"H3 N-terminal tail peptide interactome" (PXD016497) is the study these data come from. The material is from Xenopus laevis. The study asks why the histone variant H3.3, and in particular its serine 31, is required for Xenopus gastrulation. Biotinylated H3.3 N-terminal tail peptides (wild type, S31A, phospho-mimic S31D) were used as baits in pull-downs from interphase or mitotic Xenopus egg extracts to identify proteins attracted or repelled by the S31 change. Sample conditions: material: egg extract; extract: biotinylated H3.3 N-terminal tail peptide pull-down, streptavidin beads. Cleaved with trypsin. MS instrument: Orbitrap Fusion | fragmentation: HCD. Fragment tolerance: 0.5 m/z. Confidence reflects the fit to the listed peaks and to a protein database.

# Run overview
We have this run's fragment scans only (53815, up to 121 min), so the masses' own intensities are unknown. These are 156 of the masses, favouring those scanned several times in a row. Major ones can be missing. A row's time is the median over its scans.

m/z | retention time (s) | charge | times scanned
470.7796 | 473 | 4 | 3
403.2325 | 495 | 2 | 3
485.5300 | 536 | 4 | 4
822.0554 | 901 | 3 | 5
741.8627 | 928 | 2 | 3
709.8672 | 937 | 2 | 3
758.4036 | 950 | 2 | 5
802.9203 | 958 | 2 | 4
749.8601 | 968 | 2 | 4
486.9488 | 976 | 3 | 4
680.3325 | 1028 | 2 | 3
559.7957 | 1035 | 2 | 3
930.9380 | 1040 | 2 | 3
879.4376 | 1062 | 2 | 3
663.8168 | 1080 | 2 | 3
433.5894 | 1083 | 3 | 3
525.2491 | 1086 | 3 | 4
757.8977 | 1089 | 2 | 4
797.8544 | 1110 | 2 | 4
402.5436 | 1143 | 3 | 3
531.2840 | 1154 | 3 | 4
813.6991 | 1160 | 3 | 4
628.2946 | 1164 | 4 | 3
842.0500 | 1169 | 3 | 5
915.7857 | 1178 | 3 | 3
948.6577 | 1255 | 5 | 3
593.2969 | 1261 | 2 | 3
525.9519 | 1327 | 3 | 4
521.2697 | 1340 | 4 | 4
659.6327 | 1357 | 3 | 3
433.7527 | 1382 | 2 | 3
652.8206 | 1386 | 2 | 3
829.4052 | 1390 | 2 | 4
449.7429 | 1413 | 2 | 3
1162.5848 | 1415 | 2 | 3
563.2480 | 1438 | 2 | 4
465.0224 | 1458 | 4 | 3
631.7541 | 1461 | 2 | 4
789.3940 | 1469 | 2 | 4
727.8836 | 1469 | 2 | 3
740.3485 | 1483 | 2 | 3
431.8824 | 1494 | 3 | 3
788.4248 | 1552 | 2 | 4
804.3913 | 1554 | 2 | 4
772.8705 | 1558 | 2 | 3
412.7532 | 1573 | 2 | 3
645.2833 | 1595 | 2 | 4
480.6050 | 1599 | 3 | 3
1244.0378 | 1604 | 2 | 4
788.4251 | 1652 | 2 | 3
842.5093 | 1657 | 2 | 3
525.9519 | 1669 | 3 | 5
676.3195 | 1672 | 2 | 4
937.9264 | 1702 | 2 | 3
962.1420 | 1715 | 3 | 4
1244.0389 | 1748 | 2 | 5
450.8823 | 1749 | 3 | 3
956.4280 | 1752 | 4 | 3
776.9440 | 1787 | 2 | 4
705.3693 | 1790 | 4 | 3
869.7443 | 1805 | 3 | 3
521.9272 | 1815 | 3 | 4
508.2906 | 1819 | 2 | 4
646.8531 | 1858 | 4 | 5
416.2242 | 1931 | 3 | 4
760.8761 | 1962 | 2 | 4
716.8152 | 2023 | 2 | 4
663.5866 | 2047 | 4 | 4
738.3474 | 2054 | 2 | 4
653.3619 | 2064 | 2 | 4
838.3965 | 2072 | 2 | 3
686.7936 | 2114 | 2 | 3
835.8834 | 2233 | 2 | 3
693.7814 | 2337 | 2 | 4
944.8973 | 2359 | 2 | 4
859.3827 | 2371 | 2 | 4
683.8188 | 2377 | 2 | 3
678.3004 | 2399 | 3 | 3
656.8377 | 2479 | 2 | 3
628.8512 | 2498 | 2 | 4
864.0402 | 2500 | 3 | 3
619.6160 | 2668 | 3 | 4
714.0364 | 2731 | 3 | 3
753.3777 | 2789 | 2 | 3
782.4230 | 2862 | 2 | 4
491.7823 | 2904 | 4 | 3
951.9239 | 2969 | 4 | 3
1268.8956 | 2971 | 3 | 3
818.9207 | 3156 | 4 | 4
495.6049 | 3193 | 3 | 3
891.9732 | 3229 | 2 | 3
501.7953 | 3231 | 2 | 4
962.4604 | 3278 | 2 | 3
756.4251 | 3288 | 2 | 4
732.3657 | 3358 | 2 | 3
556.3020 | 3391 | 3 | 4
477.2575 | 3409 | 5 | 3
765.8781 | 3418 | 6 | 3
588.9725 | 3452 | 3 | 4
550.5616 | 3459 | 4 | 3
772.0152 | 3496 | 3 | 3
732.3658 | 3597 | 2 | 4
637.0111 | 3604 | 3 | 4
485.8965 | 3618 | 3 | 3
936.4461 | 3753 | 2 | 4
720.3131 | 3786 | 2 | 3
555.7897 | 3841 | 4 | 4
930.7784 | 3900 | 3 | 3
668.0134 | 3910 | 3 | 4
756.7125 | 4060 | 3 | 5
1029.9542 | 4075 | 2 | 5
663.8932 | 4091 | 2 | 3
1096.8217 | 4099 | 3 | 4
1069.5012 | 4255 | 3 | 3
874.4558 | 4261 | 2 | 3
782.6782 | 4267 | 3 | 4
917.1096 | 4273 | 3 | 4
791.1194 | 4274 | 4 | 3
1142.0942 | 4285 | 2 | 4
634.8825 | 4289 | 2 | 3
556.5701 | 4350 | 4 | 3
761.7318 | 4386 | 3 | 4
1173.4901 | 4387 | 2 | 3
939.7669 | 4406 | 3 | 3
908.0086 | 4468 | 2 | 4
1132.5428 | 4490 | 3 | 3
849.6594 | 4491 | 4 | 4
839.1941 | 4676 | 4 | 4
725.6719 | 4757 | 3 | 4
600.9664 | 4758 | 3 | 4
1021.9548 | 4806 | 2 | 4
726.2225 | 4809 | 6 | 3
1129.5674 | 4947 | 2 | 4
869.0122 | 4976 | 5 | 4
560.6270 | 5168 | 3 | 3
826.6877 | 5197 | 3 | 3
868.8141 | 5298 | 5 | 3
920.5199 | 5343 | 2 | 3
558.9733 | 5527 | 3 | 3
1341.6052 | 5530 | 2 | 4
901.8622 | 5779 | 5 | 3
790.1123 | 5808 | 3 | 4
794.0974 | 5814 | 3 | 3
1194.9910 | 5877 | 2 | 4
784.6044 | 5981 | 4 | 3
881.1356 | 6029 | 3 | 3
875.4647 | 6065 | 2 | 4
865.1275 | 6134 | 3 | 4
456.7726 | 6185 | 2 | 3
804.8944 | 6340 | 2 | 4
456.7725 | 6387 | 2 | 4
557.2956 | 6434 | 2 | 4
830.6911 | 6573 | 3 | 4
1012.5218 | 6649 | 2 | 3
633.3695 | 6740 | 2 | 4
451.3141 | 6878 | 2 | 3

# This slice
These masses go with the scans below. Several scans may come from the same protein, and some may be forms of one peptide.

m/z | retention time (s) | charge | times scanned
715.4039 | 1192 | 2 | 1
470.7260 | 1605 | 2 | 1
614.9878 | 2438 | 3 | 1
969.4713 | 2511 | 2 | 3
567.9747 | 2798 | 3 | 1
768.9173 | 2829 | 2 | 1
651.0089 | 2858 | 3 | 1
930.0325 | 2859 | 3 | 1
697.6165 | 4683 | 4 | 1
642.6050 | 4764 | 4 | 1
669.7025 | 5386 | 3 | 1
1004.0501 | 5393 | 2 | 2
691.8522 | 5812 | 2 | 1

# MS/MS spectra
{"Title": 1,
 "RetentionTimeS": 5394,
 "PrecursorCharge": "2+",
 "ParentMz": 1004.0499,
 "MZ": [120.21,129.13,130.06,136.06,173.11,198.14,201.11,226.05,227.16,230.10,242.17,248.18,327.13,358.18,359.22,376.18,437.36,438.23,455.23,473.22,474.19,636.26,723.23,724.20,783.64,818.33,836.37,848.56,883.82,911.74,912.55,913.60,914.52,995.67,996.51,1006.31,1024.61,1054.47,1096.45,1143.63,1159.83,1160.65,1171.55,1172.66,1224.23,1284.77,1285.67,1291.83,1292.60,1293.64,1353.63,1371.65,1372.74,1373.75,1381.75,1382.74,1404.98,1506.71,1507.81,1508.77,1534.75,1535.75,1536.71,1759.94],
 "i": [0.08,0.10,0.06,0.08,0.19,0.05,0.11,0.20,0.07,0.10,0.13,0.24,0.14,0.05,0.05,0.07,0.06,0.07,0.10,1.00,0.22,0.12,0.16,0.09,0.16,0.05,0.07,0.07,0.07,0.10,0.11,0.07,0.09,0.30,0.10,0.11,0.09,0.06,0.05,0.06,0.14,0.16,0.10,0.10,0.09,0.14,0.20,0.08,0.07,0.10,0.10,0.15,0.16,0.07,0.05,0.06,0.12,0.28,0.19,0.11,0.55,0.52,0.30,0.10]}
Possible peptides:
- ALGAEALERLFLSYPQTK: highly likely, 85%
- AIGAEALERLFLSYPQTK: less likely, 15%
Protein: Globin domain-containing protein (XELAEV_18045095mg, A0A974BZX8) (or a close relative)
Annotated peaks for the first candidate:
248.18 → y2
376.18 → y3
473.22 → y4
636.26 → y5
723.23 → y6
836.37 → y7
1096.45 → y9
1381.75 → y11
783.64 → y13++
883.82 → y15++
242.17 → b3
1024.61 → b10
1171.55 → b11
1284.77 → b12
1371.65 → b13
1534.75 → b14
1759.94 → b16
129.13 → y1-H2O
230.10 → y2-H2O
358.18 → y3-H2O
455.23 → y4-H2O
818.33 → y7-H2O
1353.63 → b13-H2O
1143.63 → a11
1506.71 → a14
120.21 → immonium F
136.06 → immonium Y
474.19 → y4 M+1
724.20 → y6 M+1
1382.74 → y11 M+1
1535.75 → b14 M+1

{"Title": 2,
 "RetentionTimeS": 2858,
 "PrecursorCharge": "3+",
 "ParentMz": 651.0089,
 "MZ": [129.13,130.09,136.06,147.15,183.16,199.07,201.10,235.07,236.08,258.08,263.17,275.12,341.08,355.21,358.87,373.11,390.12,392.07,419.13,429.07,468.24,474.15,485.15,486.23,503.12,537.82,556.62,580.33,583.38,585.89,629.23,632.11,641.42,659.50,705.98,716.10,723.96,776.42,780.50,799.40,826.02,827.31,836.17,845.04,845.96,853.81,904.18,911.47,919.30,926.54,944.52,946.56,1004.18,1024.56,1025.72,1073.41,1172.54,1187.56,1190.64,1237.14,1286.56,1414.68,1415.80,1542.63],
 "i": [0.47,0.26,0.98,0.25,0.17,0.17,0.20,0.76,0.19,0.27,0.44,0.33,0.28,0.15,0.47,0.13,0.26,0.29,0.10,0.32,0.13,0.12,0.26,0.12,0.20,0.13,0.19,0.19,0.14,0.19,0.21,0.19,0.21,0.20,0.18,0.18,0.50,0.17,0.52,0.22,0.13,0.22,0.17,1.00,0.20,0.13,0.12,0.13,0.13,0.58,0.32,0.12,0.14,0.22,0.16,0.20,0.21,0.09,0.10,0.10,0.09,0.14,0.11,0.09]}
Possible peptides:
- VYELQASRVSSDLIDQK: almost certain, 99%
Protein: Eukaryotic translation initiation factor 3 subunit L (eif3l, Q8AVJ0)
Annotated peaks:
147.15 → y1
275.12 → y2
390.12 → y3
723.96 → y13++
780.50 → y14++
845.04 → y15++
926.54 → y16++
263.17 → b2
392.07 → b3
474.15 → b8++
129.13 → y1-H2O
258.08 → y2-NH3
373.11 → y3-NH3
485.15 → y4-H2O
235.07 → a2
503.12 → y4 or y9++
136.06 → immonium Y

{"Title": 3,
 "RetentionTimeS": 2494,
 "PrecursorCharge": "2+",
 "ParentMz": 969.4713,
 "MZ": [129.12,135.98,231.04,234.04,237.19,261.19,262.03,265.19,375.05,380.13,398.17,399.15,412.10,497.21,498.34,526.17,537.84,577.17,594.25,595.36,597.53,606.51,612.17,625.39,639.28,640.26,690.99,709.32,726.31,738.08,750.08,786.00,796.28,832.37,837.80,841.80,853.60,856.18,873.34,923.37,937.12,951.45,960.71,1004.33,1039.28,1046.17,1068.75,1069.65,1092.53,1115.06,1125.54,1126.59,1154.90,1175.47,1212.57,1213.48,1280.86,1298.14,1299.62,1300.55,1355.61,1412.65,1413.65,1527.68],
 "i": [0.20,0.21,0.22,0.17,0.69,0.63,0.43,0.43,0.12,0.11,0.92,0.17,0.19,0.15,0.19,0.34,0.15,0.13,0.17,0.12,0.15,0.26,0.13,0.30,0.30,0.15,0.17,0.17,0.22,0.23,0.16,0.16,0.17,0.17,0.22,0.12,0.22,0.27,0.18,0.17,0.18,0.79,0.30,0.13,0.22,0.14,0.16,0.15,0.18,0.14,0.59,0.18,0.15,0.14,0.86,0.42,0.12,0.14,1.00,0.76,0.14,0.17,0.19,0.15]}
Possible peptides:
- TYFNLSSGSQDIQVHGGK: more likely than not, 70%
- TYFNLSSGSQDLQVHGGK: less likely, 25%
Protein: Globin domain-containing protein (XELAEV_18045095mg, A0A974BZX8)
Annotated peaks for the first candidate:
261.19 → y3
398.17 → y4
497.21 → y5
625.39 → y6
1125.54 → y11
1212.57 → y12
1299.62 → y13
1412.65 → y14
265.19 → b2
412.10 → b3
526.17 → b4
639.28 → b5
726.31 → b6
129.12 → y1-H2O
380.13 → y4-H2O
709.32 → b6-NH3
796.28 → b7-NH3
237.19 → a2
1413.65 → a13
960.71 → precursor-H2O++
135.98 → immonium Y
399.15 → y4 M+1
640.26 → b5 M+1
1126.59 → y11 M+1
1213.48 → y12 M+1
1300.55 → y13 M+1

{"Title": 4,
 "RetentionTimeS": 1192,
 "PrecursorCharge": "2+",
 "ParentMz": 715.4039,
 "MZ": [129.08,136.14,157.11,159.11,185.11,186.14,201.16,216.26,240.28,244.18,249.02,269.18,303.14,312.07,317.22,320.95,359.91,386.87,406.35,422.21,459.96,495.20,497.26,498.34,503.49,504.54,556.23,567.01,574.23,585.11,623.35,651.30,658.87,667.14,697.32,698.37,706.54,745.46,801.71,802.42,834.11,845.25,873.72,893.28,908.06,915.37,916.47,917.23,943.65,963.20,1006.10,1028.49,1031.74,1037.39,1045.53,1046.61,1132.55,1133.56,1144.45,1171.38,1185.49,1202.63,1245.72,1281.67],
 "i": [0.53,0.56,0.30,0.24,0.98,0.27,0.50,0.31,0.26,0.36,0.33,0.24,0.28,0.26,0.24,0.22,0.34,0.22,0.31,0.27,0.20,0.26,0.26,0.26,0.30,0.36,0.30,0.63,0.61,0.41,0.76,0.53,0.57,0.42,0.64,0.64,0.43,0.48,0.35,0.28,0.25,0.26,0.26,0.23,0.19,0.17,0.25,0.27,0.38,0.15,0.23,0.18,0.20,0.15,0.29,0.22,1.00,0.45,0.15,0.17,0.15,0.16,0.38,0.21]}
Possible peptides:
- LAISEDQVATVRK: almost certain, 99%
Protein: Echinoderm microtubule-associated protein-like 4 (eml4, Q2TAF3)
Annotated peaks:
303.14 → y2
503.49 → y4
574.23 → y5
801.71 → y7
916.47 → y8
1045.53 → y9
1132.55 → y10
567.01 → y10++
1245.72 → y11
623.35 → y11++
658.87 → y12++
185.11 → b2
1028.49 → b10
129.08 → y1-H2O
157.11 → a2
706.54 → precursor-H2O++
1046.61 → y9 M+1
1133.56 → y10 M+1

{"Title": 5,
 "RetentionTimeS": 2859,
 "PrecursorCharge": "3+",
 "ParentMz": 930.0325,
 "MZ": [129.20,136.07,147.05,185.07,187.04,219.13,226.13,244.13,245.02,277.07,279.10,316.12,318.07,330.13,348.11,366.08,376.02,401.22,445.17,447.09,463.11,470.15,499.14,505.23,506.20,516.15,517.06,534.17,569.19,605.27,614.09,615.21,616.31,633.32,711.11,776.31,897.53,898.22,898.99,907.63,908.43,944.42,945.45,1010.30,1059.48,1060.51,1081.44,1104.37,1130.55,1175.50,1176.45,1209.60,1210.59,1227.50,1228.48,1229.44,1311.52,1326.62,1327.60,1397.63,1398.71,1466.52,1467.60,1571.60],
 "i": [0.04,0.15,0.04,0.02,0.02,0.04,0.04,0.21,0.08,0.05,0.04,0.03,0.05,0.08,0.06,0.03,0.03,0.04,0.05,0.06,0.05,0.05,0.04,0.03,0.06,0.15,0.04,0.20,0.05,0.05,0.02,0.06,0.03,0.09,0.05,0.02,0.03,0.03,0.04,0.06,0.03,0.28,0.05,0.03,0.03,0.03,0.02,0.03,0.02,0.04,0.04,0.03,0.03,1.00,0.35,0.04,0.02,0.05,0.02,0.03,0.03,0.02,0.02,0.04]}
Possible peptides:
- EDYDSSYDPYSYQADYDGHTGDPK: highly likely, 90%
Protein: Eukaryotic translation initiation factor 3 subunit L (eif3l, Q8AVJ0)
Annotated peaks:
147.05 → y1
244.13 → y2
1104.37 → y10
1175.50 → y11
1466.52 → y13
907.63 → y16++
226.13 → y2-H2O
499.14 → y5-H2O
136.07 → immonium Y
1467.60 → y13 M+1

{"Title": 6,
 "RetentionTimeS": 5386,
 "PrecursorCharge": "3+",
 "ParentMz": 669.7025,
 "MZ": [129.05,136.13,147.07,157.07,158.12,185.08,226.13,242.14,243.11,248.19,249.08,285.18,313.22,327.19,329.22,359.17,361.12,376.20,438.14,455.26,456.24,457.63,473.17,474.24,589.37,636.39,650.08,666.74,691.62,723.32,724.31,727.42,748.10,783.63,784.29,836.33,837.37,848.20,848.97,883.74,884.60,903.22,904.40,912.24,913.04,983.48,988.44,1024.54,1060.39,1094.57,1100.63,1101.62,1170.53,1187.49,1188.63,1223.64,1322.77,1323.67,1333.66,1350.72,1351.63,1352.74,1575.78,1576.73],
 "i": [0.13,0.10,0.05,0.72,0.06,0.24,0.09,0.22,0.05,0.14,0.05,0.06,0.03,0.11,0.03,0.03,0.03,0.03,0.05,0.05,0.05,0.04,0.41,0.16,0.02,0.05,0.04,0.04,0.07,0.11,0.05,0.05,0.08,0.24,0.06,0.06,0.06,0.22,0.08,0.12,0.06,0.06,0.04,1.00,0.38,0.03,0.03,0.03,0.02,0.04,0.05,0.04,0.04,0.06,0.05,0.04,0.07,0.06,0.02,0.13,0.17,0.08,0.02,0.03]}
Same neutral mass as scan 1, at another charge and at about the same time. Recurring here: scan 1's y2, y3, y4, y5, y6, y7, y13++ and y15++.
Possible peptides:
- ALGAEALERLFLSYPQTK: highly likely, 85%
- AIGAEALERLFLSYPQTK: less likely, 15%
Protein: Globin domain-containing protein (XELAEV_18045095mg, A0A974BZX8) (or a close relative)
Annotated peaks for the first candidate:
147.07 → y1
248.19 → y2
376.20 → y3
473.17 → y4
636.39 → y5
723.32 → y6
836.33 → y7
983.48 → y8
691.62 → y11++
748.10 → y12++
783.63 → y13++
848.20 → y14++
883.74 → y15++
912.24 → y16++
185.08 → b2
242.14 → b3
313.22 → b4
1024.54 → b10
129.05 → y1-H2O
359.17 → y3-NH3
455.26 → y4-H2O
157.07 → a2
285.18 → a4
136.13 → immonium Y
474.24 → y4 M+1
724.31 → y6 M+1

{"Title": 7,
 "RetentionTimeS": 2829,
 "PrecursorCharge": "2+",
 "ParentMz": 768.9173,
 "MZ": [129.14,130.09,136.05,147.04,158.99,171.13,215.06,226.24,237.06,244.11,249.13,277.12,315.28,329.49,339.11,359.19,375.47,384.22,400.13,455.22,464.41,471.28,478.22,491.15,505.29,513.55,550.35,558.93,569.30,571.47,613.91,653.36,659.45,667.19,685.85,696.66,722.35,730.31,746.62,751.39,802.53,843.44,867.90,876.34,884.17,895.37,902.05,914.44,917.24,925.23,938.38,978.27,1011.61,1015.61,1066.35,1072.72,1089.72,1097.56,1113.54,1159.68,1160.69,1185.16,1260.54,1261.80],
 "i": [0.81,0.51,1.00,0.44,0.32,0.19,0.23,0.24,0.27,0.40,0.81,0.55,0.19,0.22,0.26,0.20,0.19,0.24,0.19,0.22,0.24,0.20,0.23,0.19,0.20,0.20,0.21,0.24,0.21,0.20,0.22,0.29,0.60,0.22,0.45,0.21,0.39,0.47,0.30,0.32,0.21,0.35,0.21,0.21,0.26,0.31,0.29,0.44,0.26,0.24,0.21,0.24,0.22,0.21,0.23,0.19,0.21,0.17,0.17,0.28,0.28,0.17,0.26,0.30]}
Possible peptides:
- YLTGSTAIAGVQVEK: almost certain, 99%
Protein: Plectin isoform X1 (plec.S, A0A8J1L4U2)
Annotated peaks:
147.04 → y1
659.45 → y6
730.31 → y7
843.44 → y8
914.44 → y9
1015.61 → y10
1159.68 → y12
1260.54 → y13
277.12 → b2
1261.80 → b13
129.14 → y1-H2O
249.13 → a2

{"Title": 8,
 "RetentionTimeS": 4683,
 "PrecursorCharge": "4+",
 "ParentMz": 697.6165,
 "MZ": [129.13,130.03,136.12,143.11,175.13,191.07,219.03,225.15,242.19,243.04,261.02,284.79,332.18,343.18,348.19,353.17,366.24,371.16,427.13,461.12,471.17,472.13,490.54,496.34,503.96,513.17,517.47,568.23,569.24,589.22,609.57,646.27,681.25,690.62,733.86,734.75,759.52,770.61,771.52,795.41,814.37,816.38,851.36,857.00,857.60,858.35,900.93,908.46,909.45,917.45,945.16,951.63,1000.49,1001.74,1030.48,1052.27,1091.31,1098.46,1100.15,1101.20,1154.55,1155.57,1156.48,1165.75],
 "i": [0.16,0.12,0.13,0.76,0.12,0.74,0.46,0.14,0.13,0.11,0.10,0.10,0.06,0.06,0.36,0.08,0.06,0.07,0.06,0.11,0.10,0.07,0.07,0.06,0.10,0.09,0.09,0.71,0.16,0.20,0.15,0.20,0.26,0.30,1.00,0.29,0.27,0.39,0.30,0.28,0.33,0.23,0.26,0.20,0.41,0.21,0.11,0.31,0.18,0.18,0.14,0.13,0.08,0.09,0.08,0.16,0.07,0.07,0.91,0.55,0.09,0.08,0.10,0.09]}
Possible peptides:
- SMELQPSILREISEEHNLLPQPAR: almost certain, 99%
Protein: DNA polymerase delta subunit 2 (pold2, O93610)
Annotated peaks:
175.13 → y1
343.18 → y3
471.17 → y4
568.23 → y5
284.79 → y5++
681.25 → y6
908.46 → y8
951.63 → y16++
1100.15 → y19++
814.37 → y21+++
900.93 → y23+++
219.03 → b2
348.19 → b3
461.12 → b4
589.22 → b5
1156.48 → y10-H2O
191.07 → a2
858.35 → a8
733.86 → y19+++ or b13-H2O++
569.24 → y5 M+1
909.45 → y8 M+1

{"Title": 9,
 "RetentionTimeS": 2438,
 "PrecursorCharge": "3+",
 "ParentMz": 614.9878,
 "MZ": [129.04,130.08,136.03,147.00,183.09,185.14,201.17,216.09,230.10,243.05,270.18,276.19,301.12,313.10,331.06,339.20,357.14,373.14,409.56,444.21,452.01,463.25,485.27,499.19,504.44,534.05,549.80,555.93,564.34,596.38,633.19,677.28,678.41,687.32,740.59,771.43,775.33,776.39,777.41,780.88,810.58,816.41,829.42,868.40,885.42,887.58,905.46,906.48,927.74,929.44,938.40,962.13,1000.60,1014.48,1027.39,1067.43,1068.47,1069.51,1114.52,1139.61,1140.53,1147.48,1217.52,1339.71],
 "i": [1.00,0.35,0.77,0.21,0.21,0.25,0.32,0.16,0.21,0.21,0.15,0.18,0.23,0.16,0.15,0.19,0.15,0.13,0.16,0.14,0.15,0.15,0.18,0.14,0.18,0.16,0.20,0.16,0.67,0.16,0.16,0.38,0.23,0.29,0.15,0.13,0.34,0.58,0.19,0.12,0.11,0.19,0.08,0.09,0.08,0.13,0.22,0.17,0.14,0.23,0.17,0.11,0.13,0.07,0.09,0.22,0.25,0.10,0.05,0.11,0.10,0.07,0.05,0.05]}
Possible peptides:
- FKEVAEAYEVLSDSKK: almost certain, 99%
Protein: DnaJ homolog subfamily B member 6-B (dnajb6-b, Q5XGU5) (or a close relative)
Annotated peaks:
147.00 → y1
564.34 → y5
677.28 → y6
339.20 → y6++
776.39 → y7
905.46 → y8
1068.47 → y9
357.14 → y9+++
1139.61 → y10
1339.71 → y12
276.19 → b2
775.33 → b7
938.40 → b8
1067.43 → b9
129.04 → y1-H2O
444.21 → y8-H2O++
687.32 → b6-NH3
136.03 → immonium Y
777.41 → y7 M+1
1069.51 → y9 M+1

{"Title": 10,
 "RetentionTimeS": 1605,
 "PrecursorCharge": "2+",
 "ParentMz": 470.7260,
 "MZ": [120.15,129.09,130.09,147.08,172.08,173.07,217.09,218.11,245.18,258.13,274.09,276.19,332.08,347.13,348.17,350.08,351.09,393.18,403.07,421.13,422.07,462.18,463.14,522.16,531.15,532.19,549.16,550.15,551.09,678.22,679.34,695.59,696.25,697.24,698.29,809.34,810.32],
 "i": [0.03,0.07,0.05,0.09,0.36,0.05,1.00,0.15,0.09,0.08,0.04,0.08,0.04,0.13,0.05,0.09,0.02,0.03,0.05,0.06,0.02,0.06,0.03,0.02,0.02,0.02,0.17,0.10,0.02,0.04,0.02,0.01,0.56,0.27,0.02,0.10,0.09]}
Possible peptides:
- MIFSDAEK: almost certain, 99%
Protein: Globin domain-containing protein (XELAEV_18045095mg, A0A974BZX8)
Annotated peaks:
147.08 → y1
276.19 → y2
347.13 → y3
549.16 → y5
696.25 → y6
809.34 → y7
245.18 → b2
129.09 → y1-H2O
258.13 → y2-H2O
531.15 → y5-H2O
532.19 → y5-NH3
678.22 → y6-H2O
217.09 → a2
120.15 → immonium F
697.24 → y6 M+1

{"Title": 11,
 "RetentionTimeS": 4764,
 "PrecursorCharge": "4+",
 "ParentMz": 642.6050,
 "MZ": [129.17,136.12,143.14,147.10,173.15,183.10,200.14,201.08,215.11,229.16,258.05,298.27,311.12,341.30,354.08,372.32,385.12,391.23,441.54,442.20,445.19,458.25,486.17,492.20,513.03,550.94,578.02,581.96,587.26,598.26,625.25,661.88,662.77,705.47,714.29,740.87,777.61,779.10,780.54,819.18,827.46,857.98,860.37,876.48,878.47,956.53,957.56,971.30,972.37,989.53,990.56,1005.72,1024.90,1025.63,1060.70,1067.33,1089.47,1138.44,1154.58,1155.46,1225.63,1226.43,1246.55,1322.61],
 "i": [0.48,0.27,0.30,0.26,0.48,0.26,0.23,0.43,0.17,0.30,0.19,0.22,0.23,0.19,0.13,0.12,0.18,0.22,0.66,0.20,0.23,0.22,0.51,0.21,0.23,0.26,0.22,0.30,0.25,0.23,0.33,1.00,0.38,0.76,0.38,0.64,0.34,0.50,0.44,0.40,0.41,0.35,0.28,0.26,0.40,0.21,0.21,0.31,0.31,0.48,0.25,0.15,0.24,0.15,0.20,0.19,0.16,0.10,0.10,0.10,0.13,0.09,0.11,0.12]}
Possible peptides:
- EKMPMAISTDHGKDLPTVQLLIK with an M+2 precursor: about even, 40%
Protein: Spectrin beta chain (LOC108715130, A0A8J0V5P5), if the peptide is right
Annotated peaks:
147.10 → y1
513.03 → y9++
1089.47 → y20++
1154.58 → y21++
258.05 → b2
989.53 → b9
714.29 → b13++
876.48 → b16++
458.25 → a4
860.37 → a8
486.17 → y4 or b4
990.56 → b9 M+1

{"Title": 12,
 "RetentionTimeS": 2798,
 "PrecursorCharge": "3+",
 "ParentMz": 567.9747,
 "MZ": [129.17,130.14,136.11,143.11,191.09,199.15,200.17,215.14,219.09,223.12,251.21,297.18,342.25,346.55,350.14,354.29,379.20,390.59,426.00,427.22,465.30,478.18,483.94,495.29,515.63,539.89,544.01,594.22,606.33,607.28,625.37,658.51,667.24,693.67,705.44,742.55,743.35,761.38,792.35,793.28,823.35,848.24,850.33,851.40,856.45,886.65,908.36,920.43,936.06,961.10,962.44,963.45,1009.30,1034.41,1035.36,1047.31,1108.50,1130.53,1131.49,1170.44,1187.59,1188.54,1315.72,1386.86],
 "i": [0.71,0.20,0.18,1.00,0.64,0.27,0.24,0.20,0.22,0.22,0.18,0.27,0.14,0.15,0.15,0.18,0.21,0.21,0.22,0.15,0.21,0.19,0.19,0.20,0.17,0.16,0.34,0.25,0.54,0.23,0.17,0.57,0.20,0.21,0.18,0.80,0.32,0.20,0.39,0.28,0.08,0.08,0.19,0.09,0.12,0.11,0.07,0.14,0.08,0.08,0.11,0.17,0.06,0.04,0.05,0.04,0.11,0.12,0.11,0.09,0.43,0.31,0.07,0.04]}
Possible peptides:
- SMPAKGPLQSVQVFGR: almost certain, 99%
Protein: Small ribosomal subunit protein uS9 (rps16.S, A0A1L8GUP1)
Annotated peaks:
379.20 → y3
478.18 → y4
606.33 → y5
705.44 → y6
792.35 → y7
920.43 → y8
1130.53 → y10
1187.59 → y11
594.22 → y11++
1315.72 → y12
658.51 → y12++
1386.86 → y13
742.55 → y14++
495.29 → y14+++
219.09 → b2
215.14 → y2-NH3
539.89 → b11-H2O++
191.09 → a2
607.28 → y5 M+1
1188.54 → y11 M+1

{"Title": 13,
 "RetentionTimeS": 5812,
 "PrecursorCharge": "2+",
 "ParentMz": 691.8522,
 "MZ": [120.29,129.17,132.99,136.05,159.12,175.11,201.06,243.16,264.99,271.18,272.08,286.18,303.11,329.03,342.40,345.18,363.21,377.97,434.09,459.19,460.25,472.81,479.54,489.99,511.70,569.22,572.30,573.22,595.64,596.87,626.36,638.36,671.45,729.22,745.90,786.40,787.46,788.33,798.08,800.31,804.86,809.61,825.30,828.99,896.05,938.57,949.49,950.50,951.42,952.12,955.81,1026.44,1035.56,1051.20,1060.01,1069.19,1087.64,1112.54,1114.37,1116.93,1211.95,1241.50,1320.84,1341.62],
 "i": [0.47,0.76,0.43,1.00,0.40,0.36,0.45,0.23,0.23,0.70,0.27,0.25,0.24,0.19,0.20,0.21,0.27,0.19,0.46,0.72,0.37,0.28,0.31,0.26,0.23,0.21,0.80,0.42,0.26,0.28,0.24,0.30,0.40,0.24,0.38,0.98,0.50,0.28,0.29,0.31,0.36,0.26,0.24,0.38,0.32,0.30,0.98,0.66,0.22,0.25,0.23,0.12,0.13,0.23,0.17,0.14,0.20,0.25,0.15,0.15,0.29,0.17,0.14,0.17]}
Possible peptides:
- [Acetyl]-VEYYDVLGVQR: almost certain, 99%
Protein: DnaJ homolog subfamily B member 6-B (dnajb6-b, Q5XGU5)
Annotated peaks:
175.11 → y1
303.11 → y2
459.19 → y4
572.30 → y5
671.45 → y6
786.40 → y7
949.49 → y8
1112.54 → y9
1241.50 → y10
271.18 → b2
434.09 → b3
243.16 → a2
569.22 → a4
136.05 → immonium Y
787.46 → y7 M+1
950.50 → y8 M+1

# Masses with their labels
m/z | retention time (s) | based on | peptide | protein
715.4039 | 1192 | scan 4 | LAISEDQVATVRK | eml4
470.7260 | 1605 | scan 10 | MIFSDAEK | Globin domain-containing protein (A0A974BZX8)
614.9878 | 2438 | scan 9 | FKEVAEAYEVLSDSKK | dnajb6-b (or a close relative)
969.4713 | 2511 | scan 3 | TYFNLSSGSQDIQVHGGK (I or L uncertain) | Globin domain-containing protein (A0A974BZX8)
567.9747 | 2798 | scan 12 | SMPAKGPLQSVQVFGR | rps16.S
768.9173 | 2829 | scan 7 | YLTGSTAIAGVQVEK | plec.S
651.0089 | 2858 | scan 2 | VYELQASRVSSDLIDQK | eif3l
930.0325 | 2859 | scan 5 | EDYDSSYDPYSYQADYDGHTGDPK | eif3l
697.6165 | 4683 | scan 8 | SMELQPSILREISEEHNLLPQPAR | pold2
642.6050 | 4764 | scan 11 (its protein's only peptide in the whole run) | EKMPMAISTDHGKDLPTVQLLIK with an M+2 precursor (only a guess) | Spectrin beta chain (A0A8J0V5P5), if the peptide is right (rests on one peptide)
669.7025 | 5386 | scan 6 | ALGAEALERLFLSYPQTK | Globin domain-containing protein (A0A974BZX8) (or a close relative)
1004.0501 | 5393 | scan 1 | ALGAEALERLFLSYPQTK | Globin domain-containing protein (A0A974BZX8) (or a close relative)
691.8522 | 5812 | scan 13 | [Acetyl]-VEYYDVLGVQR | dnajb6-b

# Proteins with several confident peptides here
- Scans 1, 3, 6 and 10: 3 peptides of Globin domain-containing protein (XELAEV_18045095mg, A0A974BZX8). These scans cover residues 1-8 and 24-59 of its 139 residues. 1 of the peptides could also come from a close relative.
- Scans 2 and 5: 2 peptides of Eukaryotic translation initiation factor 3 subunit L (eif3l, Q8AVJ0). These scans cover residues 6-29 and 69-85 of its 562 residues.
- Scans 9 and 13: 2 peptides of DnaJ homolog subfamily B member 6-B (dnajb6-b, Q5XGU5). These scans cover residues 2-12 and 46-61 of its 245 residues. 1 of the peptides could also come from a close relative.